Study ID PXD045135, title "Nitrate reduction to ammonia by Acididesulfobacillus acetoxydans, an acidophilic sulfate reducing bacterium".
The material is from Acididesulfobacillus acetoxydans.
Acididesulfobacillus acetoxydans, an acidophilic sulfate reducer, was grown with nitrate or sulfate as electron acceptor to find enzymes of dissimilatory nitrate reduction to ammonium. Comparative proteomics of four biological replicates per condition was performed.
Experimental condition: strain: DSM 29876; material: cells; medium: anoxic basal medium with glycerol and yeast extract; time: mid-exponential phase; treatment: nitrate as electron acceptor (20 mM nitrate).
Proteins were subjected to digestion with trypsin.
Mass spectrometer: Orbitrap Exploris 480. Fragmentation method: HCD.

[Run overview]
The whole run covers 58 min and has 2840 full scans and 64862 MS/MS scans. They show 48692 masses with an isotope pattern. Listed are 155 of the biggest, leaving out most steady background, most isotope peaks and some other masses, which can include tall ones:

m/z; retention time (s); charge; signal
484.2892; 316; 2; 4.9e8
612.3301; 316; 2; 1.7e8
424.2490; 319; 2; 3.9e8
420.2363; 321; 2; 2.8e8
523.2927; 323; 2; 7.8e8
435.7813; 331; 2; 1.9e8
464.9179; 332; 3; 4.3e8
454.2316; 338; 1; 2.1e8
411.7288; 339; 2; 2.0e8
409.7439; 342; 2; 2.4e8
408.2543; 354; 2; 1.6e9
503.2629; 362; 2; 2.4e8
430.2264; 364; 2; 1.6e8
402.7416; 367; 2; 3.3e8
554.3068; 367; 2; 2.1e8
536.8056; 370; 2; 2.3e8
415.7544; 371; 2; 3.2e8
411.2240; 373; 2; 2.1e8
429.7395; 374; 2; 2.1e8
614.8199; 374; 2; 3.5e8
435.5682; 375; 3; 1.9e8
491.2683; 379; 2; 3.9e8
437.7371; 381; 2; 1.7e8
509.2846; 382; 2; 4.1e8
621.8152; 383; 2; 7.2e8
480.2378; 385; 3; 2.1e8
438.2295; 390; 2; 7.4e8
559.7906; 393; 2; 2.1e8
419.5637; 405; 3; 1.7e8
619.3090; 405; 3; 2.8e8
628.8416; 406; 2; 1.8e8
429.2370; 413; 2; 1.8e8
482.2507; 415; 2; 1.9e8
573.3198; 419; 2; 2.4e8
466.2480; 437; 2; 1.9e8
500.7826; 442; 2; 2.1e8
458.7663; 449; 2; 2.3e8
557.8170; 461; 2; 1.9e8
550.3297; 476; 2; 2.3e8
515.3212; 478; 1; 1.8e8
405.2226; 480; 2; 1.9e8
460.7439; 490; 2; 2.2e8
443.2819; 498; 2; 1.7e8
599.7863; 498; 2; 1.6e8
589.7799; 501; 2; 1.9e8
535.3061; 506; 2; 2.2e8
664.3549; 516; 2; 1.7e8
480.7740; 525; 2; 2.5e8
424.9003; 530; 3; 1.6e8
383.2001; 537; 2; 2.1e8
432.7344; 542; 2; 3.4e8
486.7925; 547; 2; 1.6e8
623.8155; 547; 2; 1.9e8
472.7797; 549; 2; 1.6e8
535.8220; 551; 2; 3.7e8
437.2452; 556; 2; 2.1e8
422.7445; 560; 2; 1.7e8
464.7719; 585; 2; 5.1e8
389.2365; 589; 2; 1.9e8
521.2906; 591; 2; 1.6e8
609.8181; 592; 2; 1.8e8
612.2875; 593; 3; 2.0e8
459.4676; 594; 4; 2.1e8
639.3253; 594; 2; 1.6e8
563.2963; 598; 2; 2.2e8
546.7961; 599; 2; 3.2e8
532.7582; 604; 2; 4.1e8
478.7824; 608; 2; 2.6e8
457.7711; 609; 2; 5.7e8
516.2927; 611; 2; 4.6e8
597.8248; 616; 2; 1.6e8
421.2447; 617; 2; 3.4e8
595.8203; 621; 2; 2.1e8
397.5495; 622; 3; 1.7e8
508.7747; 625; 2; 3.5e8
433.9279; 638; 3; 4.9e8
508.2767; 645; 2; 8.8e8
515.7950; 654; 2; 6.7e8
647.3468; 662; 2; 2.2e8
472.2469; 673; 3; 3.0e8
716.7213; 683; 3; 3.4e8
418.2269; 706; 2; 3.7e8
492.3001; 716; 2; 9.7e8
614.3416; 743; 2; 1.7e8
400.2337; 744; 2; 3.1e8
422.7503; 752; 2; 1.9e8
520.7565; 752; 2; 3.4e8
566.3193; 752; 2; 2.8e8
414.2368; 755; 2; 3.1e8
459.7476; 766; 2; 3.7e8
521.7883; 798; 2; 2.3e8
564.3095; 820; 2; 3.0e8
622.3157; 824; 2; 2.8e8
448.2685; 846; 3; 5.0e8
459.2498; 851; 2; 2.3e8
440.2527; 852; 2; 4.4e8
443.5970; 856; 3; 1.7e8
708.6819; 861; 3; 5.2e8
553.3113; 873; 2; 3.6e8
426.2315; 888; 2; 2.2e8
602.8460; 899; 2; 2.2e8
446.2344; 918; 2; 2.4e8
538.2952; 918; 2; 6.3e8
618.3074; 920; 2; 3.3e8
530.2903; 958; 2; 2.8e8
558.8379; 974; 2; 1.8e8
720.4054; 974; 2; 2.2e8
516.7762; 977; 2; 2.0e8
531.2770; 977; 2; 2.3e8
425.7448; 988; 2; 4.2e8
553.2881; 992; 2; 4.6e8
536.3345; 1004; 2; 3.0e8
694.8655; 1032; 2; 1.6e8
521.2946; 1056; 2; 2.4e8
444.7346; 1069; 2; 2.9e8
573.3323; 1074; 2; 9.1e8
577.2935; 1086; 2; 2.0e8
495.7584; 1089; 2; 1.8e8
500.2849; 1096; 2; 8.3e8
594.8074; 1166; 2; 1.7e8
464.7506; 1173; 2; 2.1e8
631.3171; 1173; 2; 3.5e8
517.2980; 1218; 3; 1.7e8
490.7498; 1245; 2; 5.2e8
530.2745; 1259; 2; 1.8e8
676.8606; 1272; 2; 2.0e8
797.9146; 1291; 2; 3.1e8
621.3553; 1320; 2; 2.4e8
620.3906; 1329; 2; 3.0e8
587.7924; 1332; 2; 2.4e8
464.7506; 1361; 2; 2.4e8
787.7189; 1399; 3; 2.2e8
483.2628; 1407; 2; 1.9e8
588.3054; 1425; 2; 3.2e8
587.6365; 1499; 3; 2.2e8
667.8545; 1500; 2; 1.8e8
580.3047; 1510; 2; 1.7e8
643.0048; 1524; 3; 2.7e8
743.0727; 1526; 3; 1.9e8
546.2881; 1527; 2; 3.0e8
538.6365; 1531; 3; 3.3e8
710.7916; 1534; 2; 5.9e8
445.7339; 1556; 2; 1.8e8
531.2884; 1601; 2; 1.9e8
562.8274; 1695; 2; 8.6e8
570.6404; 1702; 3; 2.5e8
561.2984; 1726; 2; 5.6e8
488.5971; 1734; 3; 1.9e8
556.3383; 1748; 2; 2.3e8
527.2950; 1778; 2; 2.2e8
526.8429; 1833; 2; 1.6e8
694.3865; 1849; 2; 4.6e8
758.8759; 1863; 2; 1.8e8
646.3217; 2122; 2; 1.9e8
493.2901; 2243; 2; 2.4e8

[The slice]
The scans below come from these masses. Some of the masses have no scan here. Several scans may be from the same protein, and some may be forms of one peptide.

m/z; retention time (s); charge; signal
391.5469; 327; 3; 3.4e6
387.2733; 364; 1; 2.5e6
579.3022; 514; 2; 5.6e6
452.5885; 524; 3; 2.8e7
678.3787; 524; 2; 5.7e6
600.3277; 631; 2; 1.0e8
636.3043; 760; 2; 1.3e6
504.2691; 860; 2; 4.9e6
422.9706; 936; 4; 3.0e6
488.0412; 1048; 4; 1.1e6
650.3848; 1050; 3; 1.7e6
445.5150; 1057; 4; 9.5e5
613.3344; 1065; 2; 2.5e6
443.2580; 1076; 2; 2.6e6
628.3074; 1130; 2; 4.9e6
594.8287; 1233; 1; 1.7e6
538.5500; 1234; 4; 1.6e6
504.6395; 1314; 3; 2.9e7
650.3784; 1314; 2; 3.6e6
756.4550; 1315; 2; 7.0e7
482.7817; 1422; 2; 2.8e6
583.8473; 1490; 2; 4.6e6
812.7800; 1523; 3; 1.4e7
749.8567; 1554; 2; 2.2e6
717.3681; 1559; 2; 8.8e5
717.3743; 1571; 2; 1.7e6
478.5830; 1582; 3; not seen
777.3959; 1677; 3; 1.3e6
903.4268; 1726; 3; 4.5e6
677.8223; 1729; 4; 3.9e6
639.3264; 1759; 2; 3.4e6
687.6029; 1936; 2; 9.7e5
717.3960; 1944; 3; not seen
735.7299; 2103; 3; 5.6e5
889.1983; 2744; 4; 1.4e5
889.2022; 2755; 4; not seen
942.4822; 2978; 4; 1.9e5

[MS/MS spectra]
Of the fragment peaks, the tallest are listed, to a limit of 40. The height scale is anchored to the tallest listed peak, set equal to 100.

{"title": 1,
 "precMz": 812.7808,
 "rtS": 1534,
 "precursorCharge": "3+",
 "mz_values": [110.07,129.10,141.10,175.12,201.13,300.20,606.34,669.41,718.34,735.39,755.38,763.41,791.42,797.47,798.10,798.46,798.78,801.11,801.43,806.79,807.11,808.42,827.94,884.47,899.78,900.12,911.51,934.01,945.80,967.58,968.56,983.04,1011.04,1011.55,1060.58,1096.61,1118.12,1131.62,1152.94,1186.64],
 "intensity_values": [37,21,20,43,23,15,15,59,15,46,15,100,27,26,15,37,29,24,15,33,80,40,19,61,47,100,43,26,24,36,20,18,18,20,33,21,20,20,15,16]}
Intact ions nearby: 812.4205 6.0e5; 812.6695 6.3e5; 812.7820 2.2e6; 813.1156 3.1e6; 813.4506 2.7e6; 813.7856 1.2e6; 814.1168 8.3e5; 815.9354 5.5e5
Peak labels:
  175.12 y1+
  606.34 b10++
  669.41 y7+
  735.39 b12++
  755.38 b13-NH3++
  763.41 y15++
  797.47 y8+
  806.79 prec-H2O+++
  807.11 prec-NH3+++
  827.94 y16++
  884.47 b15++
  911.51 b7+
  934.01 y18++
  967.58 y10+
  1011.04 b18++
  1060.58 y20-NH3++
  1096.61 y11+
  1131.62 b21++
Interpretation: LWNRVLESGREEGIQPVGLGAR
Estimated confidence: probable

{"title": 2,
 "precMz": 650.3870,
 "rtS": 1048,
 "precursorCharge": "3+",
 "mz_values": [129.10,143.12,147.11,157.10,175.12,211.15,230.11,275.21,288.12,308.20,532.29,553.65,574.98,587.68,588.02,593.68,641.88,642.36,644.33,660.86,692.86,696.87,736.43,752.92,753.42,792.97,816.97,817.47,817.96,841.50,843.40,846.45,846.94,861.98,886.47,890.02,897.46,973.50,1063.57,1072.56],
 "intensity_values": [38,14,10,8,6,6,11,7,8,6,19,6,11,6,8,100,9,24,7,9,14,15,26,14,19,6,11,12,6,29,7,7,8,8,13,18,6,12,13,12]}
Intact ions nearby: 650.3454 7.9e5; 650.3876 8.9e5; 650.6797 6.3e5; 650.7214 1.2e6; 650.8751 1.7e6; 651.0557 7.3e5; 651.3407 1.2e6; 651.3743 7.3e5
Peak labels:
  129.10 y1-H2O+
  143.12 a2+
  147.11 y1+
  275.21 y2+
  593.68 y16+++
  736.43 y13++
  792.97 y14++
  841.50 y15++
  890.02 y16++
Interpretation: GLPPLPAHRPLLEGPEKK
Estimated confidence: probable

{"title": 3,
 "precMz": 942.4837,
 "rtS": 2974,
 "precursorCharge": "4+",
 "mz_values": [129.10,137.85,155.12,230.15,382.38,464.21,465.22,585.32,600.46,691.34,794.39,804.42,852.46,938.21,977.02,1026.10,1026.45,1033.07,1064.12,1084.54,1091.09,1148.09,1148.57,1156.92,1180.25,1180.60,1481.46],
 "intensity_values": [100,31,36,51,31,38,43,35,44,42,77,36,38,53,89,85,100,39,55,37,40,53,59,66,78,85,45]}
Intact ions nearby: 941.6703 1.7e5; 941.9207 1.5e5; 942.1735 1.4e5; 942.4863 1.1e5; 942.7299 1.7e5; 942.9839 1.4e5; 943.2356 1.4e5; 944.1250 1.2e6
Peak labels:
  230.15 b2+
  691.34 y6+
  794.39 b15++
  804.42 y7+
  938.21 prec-NH3++++
  977.02 y18++
  1148.09 y21++
Interpretation: TKAGLFDVSHMGEVDVQGPEALAFVNHLITNDVSR
Estimated confidence: possible

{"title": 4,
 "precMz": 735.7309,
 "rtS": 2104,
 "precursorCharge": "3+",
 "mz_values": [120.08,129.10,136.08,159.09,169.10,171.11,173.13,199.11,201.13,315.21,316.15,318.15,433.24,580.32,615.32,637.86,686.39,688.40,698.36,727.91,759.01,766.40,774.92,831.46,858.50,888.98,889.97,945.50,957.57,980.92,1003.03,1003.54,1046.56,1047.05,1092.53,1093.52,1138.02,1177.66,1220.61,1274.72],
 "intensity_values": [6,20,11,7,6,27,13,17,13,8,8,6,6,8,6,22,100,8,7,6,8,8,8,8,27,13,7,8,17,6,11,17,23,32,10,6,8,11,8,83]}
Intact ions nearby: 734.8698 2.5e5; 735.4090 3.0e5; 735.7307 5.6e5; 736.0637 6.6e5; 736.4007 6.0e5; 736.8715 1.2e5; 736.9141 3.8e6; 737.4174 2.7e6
Peak labels:
  120.08 imm F
  129.10 y1-H2O+
  136.08 imm Y
  159.09 imm W
  173.13 a2+
  201.13 b2+
  316.15 b3+
  433.24 y4+
  580.32 y5+
  766.40 y6+
  774.92 y12++
  831.46 y13++
  888.98 y14++
  945.50 y15++
  1003.03 y16++
  1003.54 y16++ iso1
  1046.56 y17++
  1047.05 y17++ iso1
  1092.53 y8+
  1220.61 y9+
Interpretation: ISDLDLSKIKYYWFTQGK
Estimated confidence: confident

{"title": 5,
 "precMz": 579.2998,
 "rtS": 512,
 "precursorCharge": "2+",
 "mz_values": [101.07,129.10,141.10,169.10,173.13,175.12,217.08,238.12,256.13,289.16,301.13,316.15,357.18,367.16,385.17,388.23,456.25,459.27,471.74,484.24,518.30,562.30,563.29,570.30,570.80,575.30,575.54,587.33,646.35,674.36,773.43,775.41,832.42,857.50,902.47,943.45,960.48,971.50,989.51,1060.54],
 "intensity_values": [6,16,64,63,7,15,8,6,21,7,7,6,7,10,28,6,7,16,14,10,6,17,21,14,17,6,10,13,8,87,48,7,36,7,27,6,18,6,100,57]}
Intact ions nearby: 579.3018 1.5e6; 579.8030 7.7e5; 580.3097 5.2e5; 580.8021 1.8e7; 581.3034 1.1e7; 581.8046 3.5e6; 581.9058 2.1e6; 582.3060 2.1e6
Peak labels:
  101.07 imm Q
  141.10 a2+
  169.10 b2+
  175.12 y1+
  217.08 int SE
  238.12 b3-H2O+
  256.13 b3+
  289.16 y2+
  316.15 int SEV
  357.18 a4+
  367.16 b4-H2O+
  385.17 b4+
  388.23 y3+
  456.25 a5+
  459.27 y4+
  484.24 b5+
  570.30 prec-H2O++
  570.80 prec-H2O++ iso1
  587.33 y5+
  674.36 y6+
  773.43 y7+
  902.47 y8+
  971.50 y9-H2O+
  989.51 y9+
  1060.54 y10+
Interpretation: PASEVSQAVNR
Estimated confidence: confident

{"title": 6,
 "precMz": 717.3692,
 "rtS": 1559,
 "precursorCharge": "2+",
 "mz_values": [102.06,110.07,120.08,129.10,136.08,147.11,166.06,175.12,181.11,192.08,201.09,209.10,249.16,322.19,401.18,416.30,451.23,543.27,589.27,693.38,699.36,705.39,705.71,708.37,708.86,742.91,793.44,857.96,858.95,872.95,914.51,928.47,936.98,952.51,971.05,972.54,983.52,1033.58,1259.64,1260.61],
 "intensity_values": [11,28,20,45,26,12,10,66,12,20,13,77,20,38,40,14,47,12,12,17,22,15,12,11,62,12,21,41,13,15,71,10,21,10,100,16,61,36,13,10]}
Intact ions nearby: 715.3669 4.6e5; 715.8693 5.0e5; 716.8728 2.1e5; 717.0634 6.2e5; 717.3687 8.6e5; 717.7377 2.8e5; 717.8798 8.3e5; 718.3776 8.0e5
Peak labels:
  102.06 imm E
  120.08 imm F
  175.12 y1+
  401.18 b3+
  451.23 y3+
  708.37 prec-H2O++
  708.86 prec-NH3++
  983.52 b9+
  1033.58 y9+
  1259.64 b11+
  1260.61 y11-NH3+
Interpretation: REDGVVLVDFER
Estimated confidence: probable

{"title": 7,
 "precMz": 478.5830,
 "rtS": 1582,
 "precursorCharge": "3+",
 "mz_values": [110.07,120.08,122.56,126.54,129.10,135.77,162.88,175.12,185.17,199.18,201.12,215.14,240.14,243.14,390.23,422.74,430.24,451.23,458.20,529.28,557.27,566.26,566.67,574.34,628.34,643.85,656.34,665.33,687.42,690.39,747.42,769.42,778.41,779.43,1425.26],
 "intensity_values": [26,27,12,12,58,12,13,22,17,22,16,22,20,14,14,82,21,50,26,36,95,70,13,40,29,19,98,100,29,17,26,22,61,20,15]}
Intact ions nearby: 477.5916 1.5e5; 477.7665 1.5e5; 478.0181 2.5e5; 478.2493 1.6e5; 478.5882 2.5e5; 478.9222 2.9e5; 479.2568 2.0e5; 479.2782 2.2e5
Peak labels:
  120.08 imm F
  175.12 y1+
  430.24 y7-H2O++
  451.23 y3+
  458.20 b4+
  529.28 a5+
  557.27 b5+
  566.26 y4+
  628.34 a6+
  656.34 b6+
  665.33 y5+
  769.42 b7+
  778.41 y6+
Interpretation: REDGVVLVDFER
Estimated confidence: probable

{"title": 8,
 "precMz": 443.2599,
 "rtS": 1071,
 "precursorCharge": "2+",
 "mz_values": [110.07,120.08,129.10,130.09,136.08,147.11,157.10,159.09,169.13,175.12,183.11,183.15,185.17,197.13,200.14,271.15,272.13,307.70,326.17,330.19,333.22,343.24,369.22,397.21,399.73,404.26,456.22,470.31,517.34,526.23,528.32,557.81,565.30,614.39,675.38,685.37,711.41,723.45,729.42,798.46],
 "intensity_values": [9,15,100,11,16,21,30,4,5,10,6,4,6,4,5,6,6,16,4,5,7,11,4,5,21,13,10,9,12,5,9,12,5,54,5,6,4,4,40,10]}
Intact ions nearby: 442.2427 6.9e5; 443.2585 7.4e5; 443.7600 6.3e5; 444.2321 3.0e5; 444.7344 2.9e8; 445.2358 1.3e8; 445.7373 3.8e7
Peak labels:
  129.10 a2+
  130.09 y1-NH3+
  147.11 y1+
  157.10 b2+
  272.13 b3+
  307.70 y6++
  326.17 int DPL
  333.22 y3+
  369.22 int PLAS
  397.21 int DPLA
  404.26 y4+
  517.34 y5+
  614.39 y6+
  711.41 y7-H2O+
  729.42 y7+
Interpretation: GVDPLASVK
Estimated confidence: confident

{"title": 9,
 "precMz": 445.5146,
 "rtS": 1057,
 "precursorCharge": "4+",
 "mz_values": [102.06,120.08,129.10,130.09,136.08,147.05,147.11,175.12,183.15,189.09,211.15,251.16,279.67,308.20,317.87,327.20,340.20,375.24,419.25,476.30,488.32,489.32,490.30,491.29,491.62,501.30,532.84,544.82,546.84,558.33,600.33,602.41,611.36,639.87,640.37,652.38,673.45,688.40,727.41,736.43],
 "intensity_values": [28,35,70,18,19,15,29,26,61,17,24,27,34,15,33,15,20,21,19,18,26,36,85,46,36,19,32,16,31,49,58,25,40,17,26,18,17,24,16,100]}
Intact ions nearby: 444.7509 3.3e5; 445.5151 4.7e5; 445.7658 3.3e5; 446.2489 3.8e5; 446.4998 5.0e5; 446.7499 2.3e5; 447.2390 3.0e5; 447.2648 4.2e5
Peak labels:
  102.06 imm E
  129.10 y1-H2O+
  130.09 y1-NH3+
  147.11 y1+
  183.15 int PL-CO
  211.15 int PL
  251.16 y4++
  279.67 y5++
  308.20 b3+
  327.20 b9+++
  476.30 b5+
  490.30 b9++
  491.29 y13+++
  501.30 y4+
  546.84 b10++
  558.33 y5+
  611.36 b11++
  639.87 b12++
  640.37 b12++ iso1
  652.38 y11++
  688.40 b13++
  727.41 y13-H2O++
  736.43 y13++
Interpretation: PPLPAHRPLLEGPEKK
Estimated confidence: confident

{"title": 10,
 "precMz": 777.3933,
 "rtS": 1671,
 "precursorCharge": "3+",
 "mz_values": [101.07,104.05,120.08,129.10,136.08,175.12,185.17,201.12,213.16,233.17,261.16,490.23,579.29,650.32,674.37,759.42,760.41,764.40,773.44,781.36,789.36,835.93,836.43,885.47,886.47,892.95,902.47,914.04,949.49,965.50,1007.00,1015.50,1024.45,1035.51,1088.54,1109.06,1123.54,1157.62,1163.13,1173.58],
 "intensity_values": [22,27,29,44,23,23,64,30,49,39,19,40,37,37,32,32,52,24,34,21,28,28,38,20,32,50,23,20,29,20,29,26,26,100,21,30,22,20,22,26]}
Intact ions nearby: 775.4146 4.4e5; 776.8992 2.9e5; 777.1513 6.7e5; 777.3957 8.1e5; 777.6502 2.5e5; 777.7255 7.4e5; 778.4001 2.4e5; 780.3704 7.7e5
Peak labels:
  101.07 imm Q
  120.08 imm F
  175.12 y1+
  233.17 a2+
  261.16 b2+
  835.93 y16++
  836.43 y16++ iso1
  892.95 y17++
  949.49 y18++
  1007.00 y19++
  1035.51 y20++
  1109.06 y21++
Interpretation: IFGDLNDPASEVSQAVNRQGGR
Estimated confidence: probable

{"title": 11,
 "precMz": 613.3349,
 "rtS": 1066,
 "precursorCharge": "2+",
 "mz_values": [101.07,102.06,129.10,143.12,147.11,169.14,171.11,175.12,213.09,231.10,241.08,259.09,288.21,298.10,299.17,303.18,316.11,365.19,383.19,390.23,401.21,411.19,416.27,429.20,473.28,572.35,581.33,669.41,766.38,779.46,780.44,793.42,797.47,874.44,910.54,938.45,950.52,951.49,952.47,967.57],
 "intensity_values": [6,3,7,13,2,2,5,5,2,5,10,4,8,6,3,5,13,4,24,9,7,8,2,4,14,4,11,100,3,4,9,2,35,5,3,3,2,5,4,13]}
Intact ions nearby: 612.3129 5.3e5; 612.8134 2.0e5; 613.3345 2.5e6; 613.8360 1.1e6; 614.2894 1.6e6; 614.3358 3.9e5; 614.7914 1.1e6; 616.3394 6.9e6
Against scan 1, the neutral mass is about 1210.67 Da lighter. The peaks in common include scan 1's y1+, y7+, y8+ and y10+.
Peak labels:
  101.07 imm Q
  102.06 a1+
  143.12 int GI-CO
  171.11 int GI
  175.12 y1+
  231.10 a2+
  241.08 b2-H2O+
  259.09 b2+
  298.10 b3-H2O+
  299.17 int GIQ
  303.18 y3+
  316.11 b3+
  401.21 a4+
  411.19 b4-H2O+
  416.27 y4+
  429.20 b4+
  473.28 y5+
  572.35 y6+
  669.41 y7+
  780.44 y8-NH3+
  797.47 y8+
  910.54 y9+
  967.57 y10+
Interpretation: EEGIQPVGLGAR
Estimated confidence: confident

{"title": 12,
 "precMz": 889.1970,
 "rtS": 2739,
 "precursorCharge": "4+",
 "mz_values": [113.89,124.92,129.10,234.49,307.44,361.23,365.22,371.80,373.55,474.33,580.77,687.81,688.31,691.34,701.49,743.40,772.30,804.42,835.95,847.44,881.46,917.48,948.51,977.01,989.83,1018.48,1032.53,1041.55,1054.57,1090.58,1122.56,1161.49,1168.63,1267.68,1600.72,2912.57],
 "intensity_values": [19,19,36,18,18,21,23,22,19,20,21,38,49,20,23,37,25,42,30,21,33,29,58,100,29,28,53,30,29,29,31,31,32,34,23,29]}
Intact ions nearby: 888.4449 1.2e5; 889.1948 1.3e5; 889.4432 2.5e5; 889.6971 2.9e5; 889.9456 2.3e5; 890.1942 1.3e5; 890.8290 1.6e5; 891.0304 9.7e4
Peak labels:
  687.81 b13++
  688.31 b13++ iso1
  691.34 y6+
  743.40 y13++
  804.42 y7+
  948.51 y17++
  977.01 y18++
  1032.53 y19-NH3++
  1054.57 y9+
  1090.58 y20++
  1267.68 y11+
Interpretation: AGLFDVSHM[Oxidation]GEVDVQGPEALAFVNHLITNDVSR
Estimated confidence: probable

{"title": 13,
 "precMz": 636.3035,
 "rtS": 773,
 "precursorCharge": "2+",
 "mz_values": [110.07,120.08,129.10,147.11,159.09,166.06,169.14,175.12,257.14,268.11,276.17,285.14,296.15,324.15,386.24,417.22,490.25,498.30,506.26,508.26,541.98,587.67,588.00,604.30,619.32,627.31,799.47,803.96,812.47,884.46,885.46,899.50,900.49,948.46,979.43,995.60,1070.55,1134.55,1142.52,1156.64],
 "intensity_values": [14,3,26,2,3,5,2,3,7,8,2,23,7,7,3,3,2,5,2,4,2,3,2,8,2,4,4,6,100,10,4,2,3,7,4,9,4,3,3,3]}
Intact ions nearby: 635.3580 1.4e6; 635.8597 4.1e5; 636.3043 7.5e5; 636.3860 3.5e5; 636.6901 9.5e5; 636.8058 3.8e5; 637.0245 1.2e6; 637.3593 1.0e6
Peak labels:
  110.07 imm H
  159.09 imm W
  175.12 y1+
  296.15 a2+
  324.15 b2+
  417.22 y3+
  604.30 prec-CH4SO++
  884.46 y8-CH4SO+
  948.46 y8+
  1070.55 y9-CH4SO+
  1134.55 y9+
Interpretation: HWGM[Oxidation]VIDQNR
Estimated confidence: probable

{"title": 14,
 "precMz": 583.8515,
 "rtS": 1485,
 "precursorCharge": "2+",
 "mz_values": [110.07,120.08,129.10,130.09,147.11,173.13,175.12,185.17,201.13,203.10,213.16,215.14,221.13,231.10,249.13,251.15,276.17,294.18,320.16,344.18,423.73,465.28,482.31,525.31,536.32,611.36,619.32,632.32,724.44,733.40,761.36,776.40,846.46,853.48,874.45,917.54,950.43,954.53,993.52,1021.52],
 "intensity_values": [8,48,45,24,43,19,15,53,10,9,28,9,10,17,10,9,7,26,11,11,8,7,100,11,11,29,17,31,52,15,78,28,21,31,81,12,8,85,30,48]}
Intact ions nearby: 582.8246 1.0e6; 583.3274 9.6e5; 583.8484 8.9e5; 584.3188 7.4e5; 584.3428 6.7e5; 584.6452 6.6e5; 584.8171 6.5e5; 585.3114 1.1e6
Peak labels:
  175.12 y1+
  185.17 a2+
  213.16 b2+
  344.18 int LTE
  465.28 y4-NH3+
  482.31 y4+
  525.31 y9-H2O++
  611.36 y5+
  724.44 y6+
  853.48 y7+
  954.53 y8+
Interpretation: VLTELEPPIR
Estimated confidence: probable

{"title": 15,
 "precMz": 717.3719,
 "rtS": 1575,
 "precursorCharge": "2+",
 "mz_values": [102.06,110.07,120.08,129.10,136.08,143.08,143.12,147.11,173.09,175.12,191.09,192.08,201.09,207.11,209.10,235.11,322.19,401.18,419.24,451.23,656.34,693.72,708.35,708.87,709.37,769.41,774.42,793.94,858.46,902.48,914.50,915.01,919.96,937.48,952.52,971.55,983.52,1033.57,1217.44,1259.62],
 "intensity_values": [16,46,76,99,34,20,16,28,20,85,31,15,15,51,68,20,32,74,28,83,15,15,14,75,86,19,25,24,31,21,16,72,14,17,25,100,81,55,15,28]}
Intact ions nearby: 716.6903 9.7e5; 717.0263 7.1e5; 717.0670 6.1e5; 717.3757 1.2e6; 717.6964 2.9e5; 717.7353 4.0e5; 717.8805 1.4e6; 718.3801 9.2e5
The same neutral mass as scan 7, in a different charge state and at about the same time. Recurring here: scan 7's b6+, b7+, y1+ and y3+.
Peak labels:
  102.06 imm E
  120.08 imm F
  175.12 y1+
  401.18 b3+
  451.23 y3+
  656.34 b6+
  708.87 prec-NH3++
  709.37 prec-NH3++ iso1
  769.41 b7+
  983.52 b9+
  1033.57 y9+
  1259.62 b11+
Interpretation: REDGVVLVDFER
Estimated confidence: probable

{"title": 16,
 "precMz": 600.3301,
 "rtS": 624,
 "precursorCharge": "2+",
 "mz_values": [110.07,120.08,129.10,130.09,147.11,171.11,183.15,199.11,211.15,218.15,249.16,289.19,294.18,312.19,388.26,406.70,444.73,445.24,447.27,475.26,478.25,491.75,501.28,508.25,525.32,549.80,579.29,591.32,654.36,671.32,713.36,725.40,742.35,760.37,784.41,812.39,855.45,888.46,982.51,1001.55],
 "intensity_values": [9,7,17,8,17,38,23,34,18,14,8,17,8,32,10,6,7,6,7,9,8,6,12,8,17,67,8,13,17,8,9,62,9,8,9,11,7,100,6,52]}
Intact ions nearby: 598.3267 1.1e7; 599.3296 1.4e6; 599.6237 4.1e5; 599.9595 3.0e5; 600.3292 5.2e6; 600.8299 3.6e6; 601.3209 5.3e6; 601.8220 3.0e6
Peak labels:
  110.07 imm H
  129.10 y1-H2O+
  130.09 y1-NH3+
  147.11 y1+
  171.11 a2+
  183.15 int PL-CO
  199.11 b2+
  211.15 int PL
  218.15 y2+
  289.19 y3+
  294.18 b3-H2O+
  312.19 b3+
  388.26 y4+
  406.70 b7++
  444.73 y8++
  475.26 b4+
  491.75 b9++
  525.32 y5+
  549.80 y10++
  591.32 prec-H2O++
  654.36 y6+
  725.40 y7+
  784.41 a7+
  812.39 b7+
  888.46 y8+
  982.51 b9+
  1001.55 y9+
Interpretation: TPLYAEHVAAK
Estimated confidence: confident

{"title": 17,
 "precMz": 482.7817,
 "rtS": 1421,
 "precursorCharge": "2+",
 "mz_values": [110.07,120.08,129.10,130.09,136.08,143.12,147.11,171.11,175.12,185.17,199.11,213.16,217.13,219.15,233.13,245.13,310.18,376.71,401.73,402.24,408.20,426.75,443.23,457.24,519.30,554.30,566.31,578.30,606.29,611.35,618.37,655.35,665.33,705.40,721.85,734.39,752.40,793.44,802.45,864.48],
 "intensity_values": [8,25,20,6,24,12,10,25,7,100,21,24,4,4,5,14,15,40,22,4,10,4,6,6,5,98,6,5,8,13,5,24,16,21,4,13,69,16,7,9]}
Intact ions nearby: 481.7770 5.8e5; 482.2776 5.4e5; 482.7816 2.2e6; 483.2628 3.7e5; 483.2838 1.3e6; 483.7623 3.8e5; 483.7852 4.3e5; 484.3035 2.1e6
Peak labels:
  120.08 imm F
  129.10 y1-H2O+
  130.09 y1-NH3+
  136.08 imm Y
  147.11 y1+
  171.11 int PT-CO
  185.17 a2+
  199.11 int PT
  213.16 b2+
  217.13 int PF-CO
  245.13 int PF
  310.18 y2+
  376.71 y6++
  408.20 int PFY
  443.23 int PTPF
  457.24 y3+
  554.30 y4+
  606.29 int PTPFY
  655.35 y5+
  734.39 y6-H2O+
  752.40 y6+
Interpretation: VIPTPFYK
Estimated confidence: confident
Probable second peptide in the scan: YPSVAGIMK [z=2] - y5+ 519.30, y6+ 618.37, y7+ 705.40, y8+ 802.45

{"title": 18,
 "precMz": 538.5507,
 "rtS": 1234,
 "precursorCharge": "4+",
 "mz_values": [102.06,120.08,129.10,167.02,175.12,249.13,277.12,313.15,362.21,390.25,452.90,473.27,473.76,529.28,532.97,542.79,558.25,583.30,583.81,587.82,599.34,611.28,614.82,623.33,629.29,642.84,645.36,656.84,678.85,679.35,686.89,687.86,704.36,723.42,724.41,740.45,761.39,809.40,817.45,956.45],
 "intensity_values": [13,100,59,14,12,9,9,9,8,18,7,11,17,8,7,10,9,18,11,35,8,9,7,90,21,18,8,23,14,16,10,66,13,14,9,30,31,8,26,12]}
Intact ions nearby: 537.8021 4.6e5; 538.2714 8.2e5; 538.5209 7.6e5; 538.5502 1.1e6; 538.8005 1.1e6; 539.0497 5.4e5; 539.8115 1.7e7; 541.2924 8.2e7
Peak labels:
  102.06 imm E
  120.08 imm F
  175.12 y1+
  362.21 y7-NH3++
  583.30 b11++
  656.84 b12++
  723.42 y7-NH3+
  740.45 y7+
Interpretation: LDKPSRPQGEGFVGQT[Dehydrated]ALLR
Estimated confidence: unlikely

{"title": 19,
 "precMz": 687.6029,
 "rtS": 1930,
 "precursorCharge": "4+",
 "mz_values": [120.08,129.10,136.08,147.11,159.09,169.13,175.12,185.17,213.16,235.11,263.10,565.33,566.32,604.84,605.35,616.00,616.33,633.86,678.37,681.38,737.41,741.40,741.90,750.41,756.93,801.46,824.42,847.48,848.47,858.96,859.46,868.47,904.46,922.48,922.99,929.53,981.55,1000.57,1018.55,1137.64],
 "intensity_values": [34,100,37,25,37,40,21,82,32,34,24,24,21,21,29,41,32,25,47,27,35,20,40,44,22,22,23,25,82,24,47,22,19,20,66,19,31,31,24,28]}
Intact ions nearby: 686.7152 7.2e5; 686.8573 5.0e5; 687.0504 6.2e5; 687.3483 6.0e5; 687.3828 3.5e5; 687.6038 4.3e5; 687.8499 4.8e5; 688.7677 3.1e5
Peak labels:
  120.08 imm F
  136.08 imm Y
  159.09 imm W
  175.12 y1+
  185.17 a2+
  213.16 b2+
  604.84 y11++
  605.35 y11++ iso1
  741.40 y13-H2O++
  741.90 y13-NH3++
  750.41 y13++
  848.47 y15++
  868.47 y7+
  981.55 y8+
  1137.64 y10+
Interpretation: VIDFGGWEM[Oxidation]PVQYAGVIEEHKAVR as its M+1 isotope
Estimated confidence: possible
Could also be: VIDFGGW[Oxidation]EMPVQYAGVIEEHKAVR as its M+1 isotope (unlikely)
Too few site-determining ions to place the modification firmly.

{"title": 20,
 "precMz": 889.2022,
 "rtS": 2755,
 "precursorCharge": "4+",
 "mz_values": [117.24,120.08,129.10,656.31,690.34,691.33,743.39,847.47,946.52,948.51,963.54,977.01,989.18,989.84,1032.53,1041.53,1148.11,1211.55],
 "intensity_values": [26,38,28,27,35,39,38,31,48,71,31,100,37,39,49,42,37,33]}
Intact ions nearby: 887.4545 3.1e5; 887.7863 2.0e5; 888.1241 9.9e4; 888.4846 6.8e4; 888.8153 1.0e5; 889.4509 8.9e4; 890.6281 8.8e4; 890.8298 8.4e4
Same precursor as scan 12 and at about the same time. The peaks in common include that scan's y6+, y13++, y17++ and y18++.
Peak labels:
  120.08 imm F
  690.34 b7+
  691.33 y6+
  743.39 y13++
  948.51 y17++
  977.01 y18++
  1032.53 y19-NH3++
  1148.11 y21++
Interpretation: AGLFDVSHM[Oxidation]GEVDVQGPEALAFVNHLITNDVSR
Estimated confidence: possible

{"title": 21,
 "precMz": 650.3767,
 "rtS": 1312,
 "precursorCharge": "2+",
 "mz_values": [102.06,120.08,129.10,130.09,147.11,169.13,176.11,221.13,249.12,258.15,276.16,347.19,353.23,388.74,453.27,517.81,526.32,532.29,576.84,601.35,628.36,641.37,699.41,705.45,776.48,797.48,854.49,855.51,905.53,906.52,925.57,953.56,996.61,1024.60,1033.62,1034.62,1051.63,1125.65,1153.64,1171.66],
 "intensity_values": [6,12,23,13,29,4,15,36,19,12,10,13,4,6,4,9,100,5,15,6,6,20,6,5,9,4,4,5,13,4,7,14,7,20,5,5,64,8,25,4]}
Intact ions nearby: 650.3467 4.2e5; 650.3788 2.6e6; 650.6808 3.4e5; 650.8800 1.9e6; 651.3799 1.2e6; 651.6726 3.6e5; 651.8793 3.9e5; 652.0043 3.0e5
Peak labels:
  102.06 imm E
  120.08 imm F
  129.10 y1-H2O+
  130.09 y1-NH3+
  147.11 y1+
  221.13 a2+
  249.12 b2+
  258.15 y2-H2O+
  276.16 y2+
  347.19 y3+
  353.23 int PVR
  517.81 y10-NH3++
  526.32 y10++
  576.84 y11++
  601.35 b5+
  641.37 prec-H2O++
  699.41 y7+
  797.48 b7+
  854.49 b8+
  855.51 y8+
  925.57 a9+
  953.56 b9+
  996.61 a10+
  1024.60 b10+
  1033.62 y10-H2O+
  1051.63 y10+
  1125.65 a11+
  1153.64 b11+
Interpretation: FTPVRPVGVAEK
Estimated confidence: confident

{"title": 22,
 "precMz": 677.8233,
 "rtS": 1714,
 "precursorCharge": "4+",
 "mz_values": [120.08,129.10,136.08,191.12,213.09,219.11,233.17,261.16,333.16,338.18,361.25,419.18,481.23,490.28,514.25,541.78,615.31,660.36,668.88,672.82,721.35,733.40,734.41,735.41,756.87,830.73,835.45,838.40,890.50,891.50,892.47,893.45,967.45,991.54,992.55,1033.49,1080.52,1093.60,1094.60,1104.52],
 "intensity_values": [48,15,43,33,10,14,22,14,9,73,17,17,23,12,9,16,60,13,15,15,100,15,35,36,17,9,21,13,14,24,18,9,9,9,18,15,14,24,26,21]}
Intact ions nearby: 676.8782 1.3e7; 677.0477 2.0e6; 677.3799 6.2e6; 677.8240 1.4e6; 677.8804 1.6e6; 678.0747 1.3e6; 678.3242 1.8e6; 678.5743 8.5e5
Peak labels:
  120.08 imm F
  136.08 imm Y
  191.12 a2+
  213.09 int PD
  219.11 b2+
  333.16 b3+
  338.18 y2+
  481.23 y12+++
  541.78 y9++
  615.31 y10++
  672.82 y11++
  721.35 y12++
  756.87 y13++
  830.73 y20+++
  838.40 y14++
  1033.49 b8+
Interpretation: AFNWEKEQYAPDFPVGYGRDYR
Estimated confidence: probable

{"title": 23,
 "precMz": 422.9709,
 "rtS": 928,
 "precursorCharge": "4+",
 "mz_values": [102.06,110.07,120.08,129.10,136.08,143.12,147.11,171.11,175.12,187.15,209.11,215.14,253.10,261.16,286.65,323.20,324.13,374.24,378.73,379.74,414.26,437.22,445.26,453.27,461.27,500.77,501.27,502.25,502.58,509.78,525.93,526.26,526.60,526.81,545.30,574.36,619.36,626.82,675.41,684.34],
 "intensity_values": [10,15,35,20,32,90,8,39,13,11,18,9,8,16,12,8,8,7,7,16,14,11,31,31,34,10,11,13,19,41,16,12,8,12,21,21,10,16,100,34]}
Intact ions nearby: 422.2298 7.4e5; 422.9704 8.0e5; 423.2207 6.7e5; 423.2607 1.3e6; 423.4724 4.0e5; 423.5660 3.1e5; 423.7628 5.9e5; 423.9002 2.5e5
Peak labels:
  102.06 imm E
  110.07 imm H
  120.08 imm F
  136.08 imm Y
  175.12 y1+
  324.13 int AHD
  437.22 b4+
  445.26 y7++
  500.77 y8-H2O++
  501.27 y8-NH3++
  502.25 y12+++
  502.58 y12+++ iso1
  509.78 y8++
  525.93 y13+++
  545.30 y9++
  619.36 y5+
  626.82 y10++
  684.34 y11++
Interpretation: LAHDYAENRPSFIR
Estimated confidence: confident

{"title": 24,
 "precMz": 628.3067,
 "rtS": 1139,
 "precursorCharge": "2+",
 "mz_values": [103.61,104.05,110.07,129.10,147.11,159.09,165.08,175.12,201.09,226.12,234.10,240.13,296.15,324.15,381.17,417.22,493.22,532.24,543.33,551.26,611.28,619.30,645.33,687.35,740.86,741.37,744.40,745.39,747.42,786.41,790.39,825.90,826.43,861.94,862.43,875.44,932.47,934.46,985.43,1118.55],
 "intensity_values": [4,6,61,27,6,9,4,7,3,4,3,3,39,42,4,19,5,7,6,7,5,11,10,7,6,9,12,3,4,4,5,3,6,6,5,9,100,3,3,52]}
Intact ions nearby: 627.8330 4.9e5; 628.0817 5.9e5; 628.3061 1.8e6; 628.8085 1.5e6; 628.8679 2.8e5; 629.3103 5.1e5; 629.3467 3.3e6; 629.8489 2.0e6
Against scan 13, this peptide measures about 15.99 Da lighter. The peaks in common include that scan's b2+, y1+ and y3+. Moved by the same mass: scan 13's y8+ to 932.47, y9+ to 1118.55.
Peak labels:
  104.05 imm M
  110.07 imm H
  159.09 imm W
  175.12 y1+
  296.15 a2+
  324.15 b2+
  381.17 b3+
  417.22 y3+
  551.26 y9-NH3++
  611.28 b5+
  619.30 prec-H2O++
  645.33 y5+
  744.40 y6+
  875.44 y7+
  932.47 y8+
  1118.55 y9+
Interpretation: HWGMVIDQNR
Estimated confidence: confident

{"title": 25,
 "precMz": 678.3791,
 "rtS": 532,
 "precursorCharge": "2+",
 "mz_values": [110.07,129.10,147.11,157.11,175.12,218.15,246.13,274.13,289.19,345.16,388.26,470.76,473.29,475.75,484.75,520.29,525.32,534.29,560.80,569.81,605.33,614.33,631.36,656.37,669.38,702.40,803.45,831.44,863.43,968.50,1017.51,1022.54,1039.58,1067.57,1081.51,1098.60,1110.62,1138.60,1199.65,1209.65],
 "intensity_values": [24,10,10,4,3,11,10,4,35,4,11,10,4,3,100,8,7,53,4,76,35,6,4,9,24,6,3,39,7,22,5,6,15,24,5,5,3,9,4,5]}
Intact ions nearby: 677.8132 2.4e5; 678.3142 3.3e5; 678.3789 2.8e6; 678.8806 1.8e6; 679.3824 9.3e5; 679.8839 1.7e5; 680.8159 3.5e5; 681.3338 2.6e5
Compared with scan 16, this peptide measures about 156.10 Da heavier. Shared peaks include scan 16's y1+, y2+, y3+, y4+ and y5+. Moved by the same mass, divided by the ion's charge: that scan's b4+ to 631.36 (b5+ here), b7+ to 968.50 (b8+ here), b7++ to 484.75 (b8++ here), b9+ to 1138.60 (b10+ here), b9++ to 569.81 (b10++ here).
Peak labels:
  110.07 imm H
  129.10 y1-H2O+
  147.11 y1+
  218.15 y2+
  289.19 y3+
  388.26 y4+
  475.75 b8-H2O++
  484.75 b8++
  525.32 y5+
  534.29 b9++
  560.80 b10-H2O++
  569.81 b10++
  605.33 b11++
  631.36 b5+
  669.38 prec-H2O++
  702.40 b6+
  803.45 a7+
  831.44 b7+
  968.50 b8+
  1039.58 a9+
  1067.57 b9+
  1098.60 y10+
  1138.60 b10+
  1199.65 y11+
  1209.65 b11+
Interpretation: RTPLYAEHVAAK
Estimated confidence: confident

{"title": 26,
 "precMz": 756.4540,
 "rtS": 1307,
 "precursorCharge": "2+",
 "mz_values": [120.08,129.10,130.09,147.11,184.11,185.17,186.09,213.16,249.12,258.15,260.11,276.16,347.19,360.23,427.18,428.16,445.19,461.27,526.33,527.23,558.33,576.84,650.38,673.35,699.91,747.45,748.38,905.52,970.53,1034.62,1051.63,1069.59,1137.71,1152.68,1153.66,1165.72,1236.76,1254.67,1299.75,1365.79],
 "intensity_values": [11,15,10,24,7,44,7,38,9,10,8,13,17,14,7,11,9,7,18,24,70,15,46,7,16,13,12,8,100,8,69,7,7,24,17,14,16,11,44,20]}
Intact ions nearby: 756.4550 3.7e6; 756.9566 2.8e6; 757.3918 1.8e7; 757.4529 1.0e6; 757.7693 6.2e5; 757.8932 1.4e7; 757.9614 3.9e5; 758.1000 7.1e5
Against scan 21, this peptide measures about 212.15 Da heavier. The two peak together, so the shorter may have broken off the longer in the ion source. Recurring here: scan 21's y1+, y2+, y3+, y10+ and y11++. Shifted by that mass: that scan's b2+ to 461.27 (b4+ here), b9+ to 1165.72 (b11+ here), b10+ to 1236.76 (b12+ here), b11+ to 1365.79 (b13+ here).
Peak labels:
  120.08 imm F
  129.10 y1-H2O+
  130.09 y1-NH3+
  147.11 y1+
  185.17 a2+
  213.16 b2+
  249.12 int FT
  258.15 y2-H2O+
  276.16 y2+
  347.19 y3+
  360.23 b3+
  461.27 b4+
  558.33 b5+
  576.84 y11++
  650.38 y12++
  699.91 y13++
  747.45 prec-H2O++
  1051.63 y10+
  1137.71 a11+
  1152.68 y11+
  1165.72 b11+
  1236.76 b12+
  1299.75 y12+
  1365.79 b13+
Interpretation: LVFTPVRPVGVAEK
Estimated confidence: confident
Probable second peptide in the scan: QMANVPSLDPGGTVK [z=2] - b2+ 260.11, b4+ 445.19, y7+ 673.35, y10+ 970.53, y11+ 1069.59, y13+ 1254.67

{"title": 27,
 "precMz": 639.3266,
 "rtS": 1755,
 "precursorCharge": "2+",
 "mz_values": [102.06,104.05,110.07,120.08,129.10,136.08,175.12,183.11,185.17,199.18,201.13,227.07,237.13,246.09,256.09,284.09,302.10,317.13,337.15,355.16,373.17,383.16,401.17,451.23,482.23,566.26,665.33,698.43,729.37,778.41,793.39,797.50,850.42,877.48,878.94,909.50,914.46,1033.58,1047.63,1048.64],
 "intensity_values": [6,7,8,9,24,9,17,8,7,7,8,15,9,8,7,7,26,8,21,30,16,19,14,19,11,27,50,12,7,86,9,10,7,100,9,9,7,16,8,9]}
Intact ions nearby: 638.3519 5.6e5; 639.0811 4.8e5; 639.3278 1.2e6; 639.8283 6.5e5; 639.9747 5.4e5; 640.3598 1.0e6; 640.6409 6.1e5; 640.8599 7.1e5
Relative to scan 6, this peptide measures about 156.09 Da lighter. Shared peaks include scan 6's y1+, y3+ and y9+.
Peak labels:
  102.06 a1+
  120.08 imm F
  175.12 y1+
  227.07 b2-H2O+
  284.09 b3-H2O+
  302.10 b3+
  373.17 a4+
  383.16 b4-H2O+
  401.17 b4+
  451.23 y3+
  482.23 b5-H2O+
  566.26 y4+
  665.33 y5+
  778.41 y6+
  877.48 y7+
  1033.58 y9+
Interpretation: EDGVVLVDFER
Estimated confidence: confident

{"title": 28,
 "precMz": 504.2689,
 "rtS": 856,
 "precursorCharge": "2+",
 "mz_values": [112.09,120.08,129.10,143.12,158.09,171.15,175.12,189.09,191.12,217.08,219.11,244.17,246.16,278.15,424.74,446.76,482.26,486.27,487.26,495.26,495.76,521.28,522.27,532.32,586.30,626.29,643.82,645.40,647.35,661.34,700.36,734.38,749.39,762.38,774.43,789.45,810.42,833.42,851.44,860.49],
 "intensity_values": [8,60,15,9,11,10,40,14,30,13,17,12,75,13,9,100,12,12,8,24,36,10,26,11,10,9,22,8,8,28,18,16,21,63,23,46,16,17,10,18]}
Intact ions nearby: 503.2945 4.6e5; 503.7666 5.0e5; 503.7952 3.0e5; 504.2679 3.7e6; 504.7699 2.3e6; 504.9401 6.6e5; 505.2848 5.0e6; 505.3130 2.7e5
Peak labels:
  112.09 imm R-NH3
  120.08 imm F
  158.09 y1-NH3+
  175.12 y1+
  189.09 a2+
  217.08 b2+
  246.16 y2+
  446.76 y7++
  486.27 b4+
  495.26 prec-H2O++
  495.76 prec-NH3++
  522.27 y4+
  661.34 y5-NH3+
  734.38 a6+
  762.38 b6+
  774.43 y6-NH3+
  833.42 b7+
Interpretation: DTLRFEAR
Estimated confidence: confident

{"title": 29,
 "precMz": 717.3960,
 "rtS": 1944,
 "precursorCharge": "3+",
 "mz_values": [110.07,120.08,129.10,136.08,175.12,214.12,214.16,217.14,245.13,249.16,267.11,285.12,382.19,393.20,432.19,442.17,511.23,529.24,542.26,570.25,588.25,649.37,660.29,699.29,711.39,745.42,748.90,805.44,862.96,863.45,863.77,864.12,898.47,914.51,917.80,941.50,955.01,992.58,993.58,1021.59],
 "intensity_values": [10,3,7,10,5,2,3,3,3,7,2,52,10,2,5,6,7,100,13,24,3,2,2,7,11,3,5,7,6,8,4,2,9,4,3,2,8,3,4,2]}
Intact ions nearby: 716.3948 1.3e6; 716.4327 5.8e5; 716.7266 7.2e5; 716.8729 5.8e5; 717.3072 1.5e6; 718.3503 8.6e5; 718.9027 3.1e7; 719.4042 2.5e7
Peak labels:
  136.08 imm Y
  175.12 y1+
  214.16 a2+
  748.90 y13++
  805.44 y14++
  862.96 y15++
  898.47 y16++
  955.01 y17++
Interpretation: QLLADLGTRPSVYYLAVDR
Estimated confidence: probable

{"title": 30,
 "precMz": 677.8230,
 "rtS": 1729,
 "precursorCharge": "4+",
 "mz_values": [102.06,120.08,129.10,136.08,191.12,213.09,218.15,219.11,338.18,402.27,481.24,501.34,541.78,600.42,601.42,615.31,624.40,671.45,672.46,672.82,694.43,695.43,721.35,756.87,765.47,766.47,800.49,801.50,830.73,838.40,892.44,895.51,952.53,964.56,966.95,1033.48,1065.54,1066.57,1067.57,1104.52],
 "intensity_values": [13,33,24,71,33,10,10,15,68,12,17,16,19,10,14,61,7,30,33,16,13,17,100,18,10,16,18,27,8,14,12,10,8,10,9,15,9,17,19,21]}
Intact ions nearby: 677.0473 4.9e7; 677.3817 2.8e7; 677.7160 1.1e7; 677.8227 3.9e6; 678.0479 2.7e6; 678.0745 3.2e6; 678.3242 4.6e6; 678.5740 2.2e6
Same precursor as scan 22 and at about the same time. Recurring here: that scan's y2+, y9++, y10++, y11++, y12++, y12+++, y13++ and y14++.
Peak labels:
  102.06 imm E
  120.08 imm F
  136.08 imm Y
  191.12 a2+
  213.09 int PD
  219.11 b2+
  338.18 y2+
  481.24 y12+++
  541.78 y9++
  615.31 y10++
  672.82 y11++
  721.35 y12++
  756.87 y13++
  838.40 y14++
  966.95 y16++
  1033.48 b8+
Interpretation: AFNWEKEQYAPDFPVGYGRDYR
Estimated confidence: probable
Probable second peptide in the scan: KPLLGNAAEGNYEAVVALAK [z=3] - y2+ 218.15, y4+ 402.27, y5+ 501.34, y7+ 671.45, b7+ 694.43, b8+ 765.47, y8+ 800.49

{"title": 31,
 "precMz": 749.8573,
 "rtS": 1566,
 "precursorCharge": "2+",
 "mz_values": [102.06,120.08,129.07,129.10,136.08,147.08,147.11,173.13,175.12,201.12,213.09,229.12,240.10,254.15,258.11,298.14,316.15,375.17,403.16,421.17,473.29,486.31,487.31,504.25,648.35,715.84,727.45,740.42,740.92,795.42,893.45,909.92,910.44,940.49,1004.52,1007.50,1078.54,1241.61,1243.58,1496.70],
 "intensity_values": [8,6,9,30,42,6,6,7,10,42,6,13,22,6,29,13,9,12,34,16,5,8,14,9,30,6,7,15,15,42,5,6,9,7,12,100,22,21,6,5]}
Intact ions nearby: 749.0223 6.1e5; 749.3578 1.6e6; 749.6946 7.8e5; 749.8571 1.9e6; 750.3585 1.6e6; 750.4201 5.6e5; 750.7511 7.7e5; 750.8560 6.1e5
Peak labels:
  102.06 a1+
  120.08 imm F
  136.08 imm Y
  175.12 y1+
  213.09 int PD
  240.10 b2-H2O+
  254.15 int PVG
  258.11 b2+
  403.16 b3-H2O+
  421.17 b3+
  504.25 y9++
  648.35 y6+
  795.42 y7+
  910.44 y8+
  1007.50 y9+
  1078.54 y10+
  1241.61 y11+
Interpretation: EQYAPDFPVGYGR
Estimated confidence: confident

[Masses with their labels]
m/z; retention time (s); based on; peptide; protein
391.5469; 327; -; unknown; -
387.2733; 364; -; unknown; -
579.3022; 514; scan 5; PASEVSQAVNR; 4Fe-4S ferredoxin-type, iron-sulphur binding domain protein (A0A8S0X0I1)
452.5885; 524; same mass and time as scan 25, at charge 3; RTPLYAEHVAAK; gcvT
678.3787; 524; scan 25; RTPLYAEHVAAK; gcvT
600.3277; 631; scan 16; TPLYAEHVAAK; gcvT
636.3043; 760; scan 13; HWGM[Oxidation]VIDQNR; 4Fe-4S ferredoxin-type, iron-sulphur binding domain protein (A0A8S0X0I1)
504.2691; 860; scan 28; DTLRFEAR; gcvT
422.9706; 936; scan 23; LAHDYAENRPSFIR; Dimethyl sulfoxide reductase DmsA (A0A8S0XWP5)
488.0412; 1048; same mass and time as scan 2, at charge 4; GLPPLPAHRPLLEGPEKK; Dimethyl sulfoxide reductase DmsA (A0A8S0XWP5)
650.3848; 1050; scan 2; GLPPLPAHRPLLEGPEKK; Dimethyl sulfoxide reductase DmsA (A0A8S0XWP5)
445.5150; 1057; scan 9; PPLPAHRPLLEGPEKK; Dimethyl sulfoxide reductase DmsA (A0A8S0XWP5)
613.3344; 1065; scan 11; EEGIQPVGLGAR; gcvT
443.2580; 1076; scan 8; GVDPLASVK; Dimethyl sulfoxide reductase DmsA (A0A8S0XWP5)
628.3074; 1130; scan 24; HWGMVIDQNR; 4Fe-4S ferredoxin-type, iron-sulphur binding domain protein (A0A8S0X0I1)
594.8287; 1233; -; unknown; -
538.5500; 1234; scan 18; LDKPSRPQGEGFVGQT[Dehydrated]ALLR (only a guess); gcvT, if the peptide is right
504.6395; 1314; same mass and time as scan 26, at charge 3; LVFTPVRPVGVAEK; 4Fe-4S ferredoxin-type, iron-sulphur binding domain protein (A0A8S0X0I1)
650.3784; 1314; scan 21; FTPVRPVGVAEK; 4Fe-4S ferredoxin-type, iron-sulphur binding domain protein (A0A8S0X0I1)
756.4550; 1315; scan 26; LVFTPVRPVGVAEK; 4Fe-4S ferredoxin-type, iron-sulphur binding domain protein (A0A8S0X0I1)
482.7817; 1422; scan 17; VIPTPFYK; gcvT
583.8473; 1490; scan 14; VLTELEPPIR; Dimethyl sulfoxide reductase DmsA (A0A8S0XWP5)
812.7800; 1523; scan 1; LWNRVLESGREEGIQPVGLGAR; gcvT
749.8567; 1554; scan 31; EQYAPDFPVGYGR; 4Fe-4S ferredoxin-type, iron-sulphur binding domain protein (A0A8S0X0I1)
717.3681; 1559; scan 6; REDGVVLVDFER; 4Fe-4S ferredoxin-type, iron-sulphur binding domain protein (A0A8S0X0I1)
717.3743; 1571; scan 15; REDGVVLVDFER; 4Fe-4S ferredoxin-type, iron-sulphur binding domain protein (A0A8S0X0I1)
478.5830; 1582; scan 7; REDGVVLVDFER; 4Fe-4S ferredoxin-type, iron-sulphur binding domain protein (A0A8S0X0I1)
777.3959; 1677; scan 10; IFGDLNDPASEVSQAVNRQGGR; 4Fe-4S ferredoxin-type, iron-sulphur binding domain protein (A0A8S0X0I1)
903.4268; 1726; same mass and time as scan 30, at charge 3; AFNWEKEQYAPDFPVGYGRDYR; 4Fe-4S ferredoxin-type, iron-sulphur binding domain protein (A0A8S0X0I1)
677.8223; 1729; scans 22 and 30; AFNWEKEQYAPDFPVGYGRDYR; 4Fe-4S ferredoxin-type, iron-sulphur binding domain protein (A0A8S0X0I1)
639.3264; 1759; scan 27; EDGVVLVDFER; 4Fe-4S ferredoxin-type, iron-sulphur binding domain protein (A0A8S0X0I1)
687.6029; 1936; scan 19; VIDFGGWEM[Oxidation]PVQYAGVIEEHKAVR as its M+1 isotope (site uncertain); gcvT
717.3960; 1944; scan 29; QLLADLGTRPSVYYLAVDR; 4Fe-4S ferredoxin-type, iron-sulphur binding domain protein (A0A8S0X0I1)
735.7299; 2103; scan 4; ISDLDLSKIKYYWFTQGK; gcvT
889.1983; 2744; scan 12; AGLFDVSHM[Oxidation]GEVDVQGPEALAFVNHLITNDVSR; gcvT
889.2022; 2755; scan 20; AGLFDVSHM[Oxidation]GEVDVQGPEALAFVNHLITNDVSR (uncertain); gcvT, if the peptide is right
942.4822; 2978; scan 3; TKAGLFDVSHMGEVDVQGPEALAFVNHLITNDVSR (uncertain); gcvT, if the peptide is right

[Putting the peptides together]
- Scans 1, 4, 11, 12, 16, 17, 19, 25 and 28: 9 peptides of Aminomethyltransferase (gcvT, A0A8S0WQU4). These scans cover residues 6-17, 20-43, 46-78, 161-178, 209-238 and 361-368 of its 374 residues. Scans 3, 18 and 20 may belong here too.
- Scans 2, 8, 9, 14 and 23: 5 peptides of Dimethyl sulfoxide reductase DmsA (DEACI_1820, A0A8S0XWP5). These scans cover residues 155-163, 278-291, 362-371 and 538-555 of its 676 residues.
- Scans 5, 6, 7, 10, 13, 15, 21, 22, 24, 26, 27, 29, 30 and 31: 10 peptides of 4Fe-4S ferredoxin-type, iron-sulphur binding domain protein (DEACI_1723, A0A8S0X0I1). These scans cover residues 4-13, 99-110, 127-148, 153-166 and 192-232 of its 238 residues.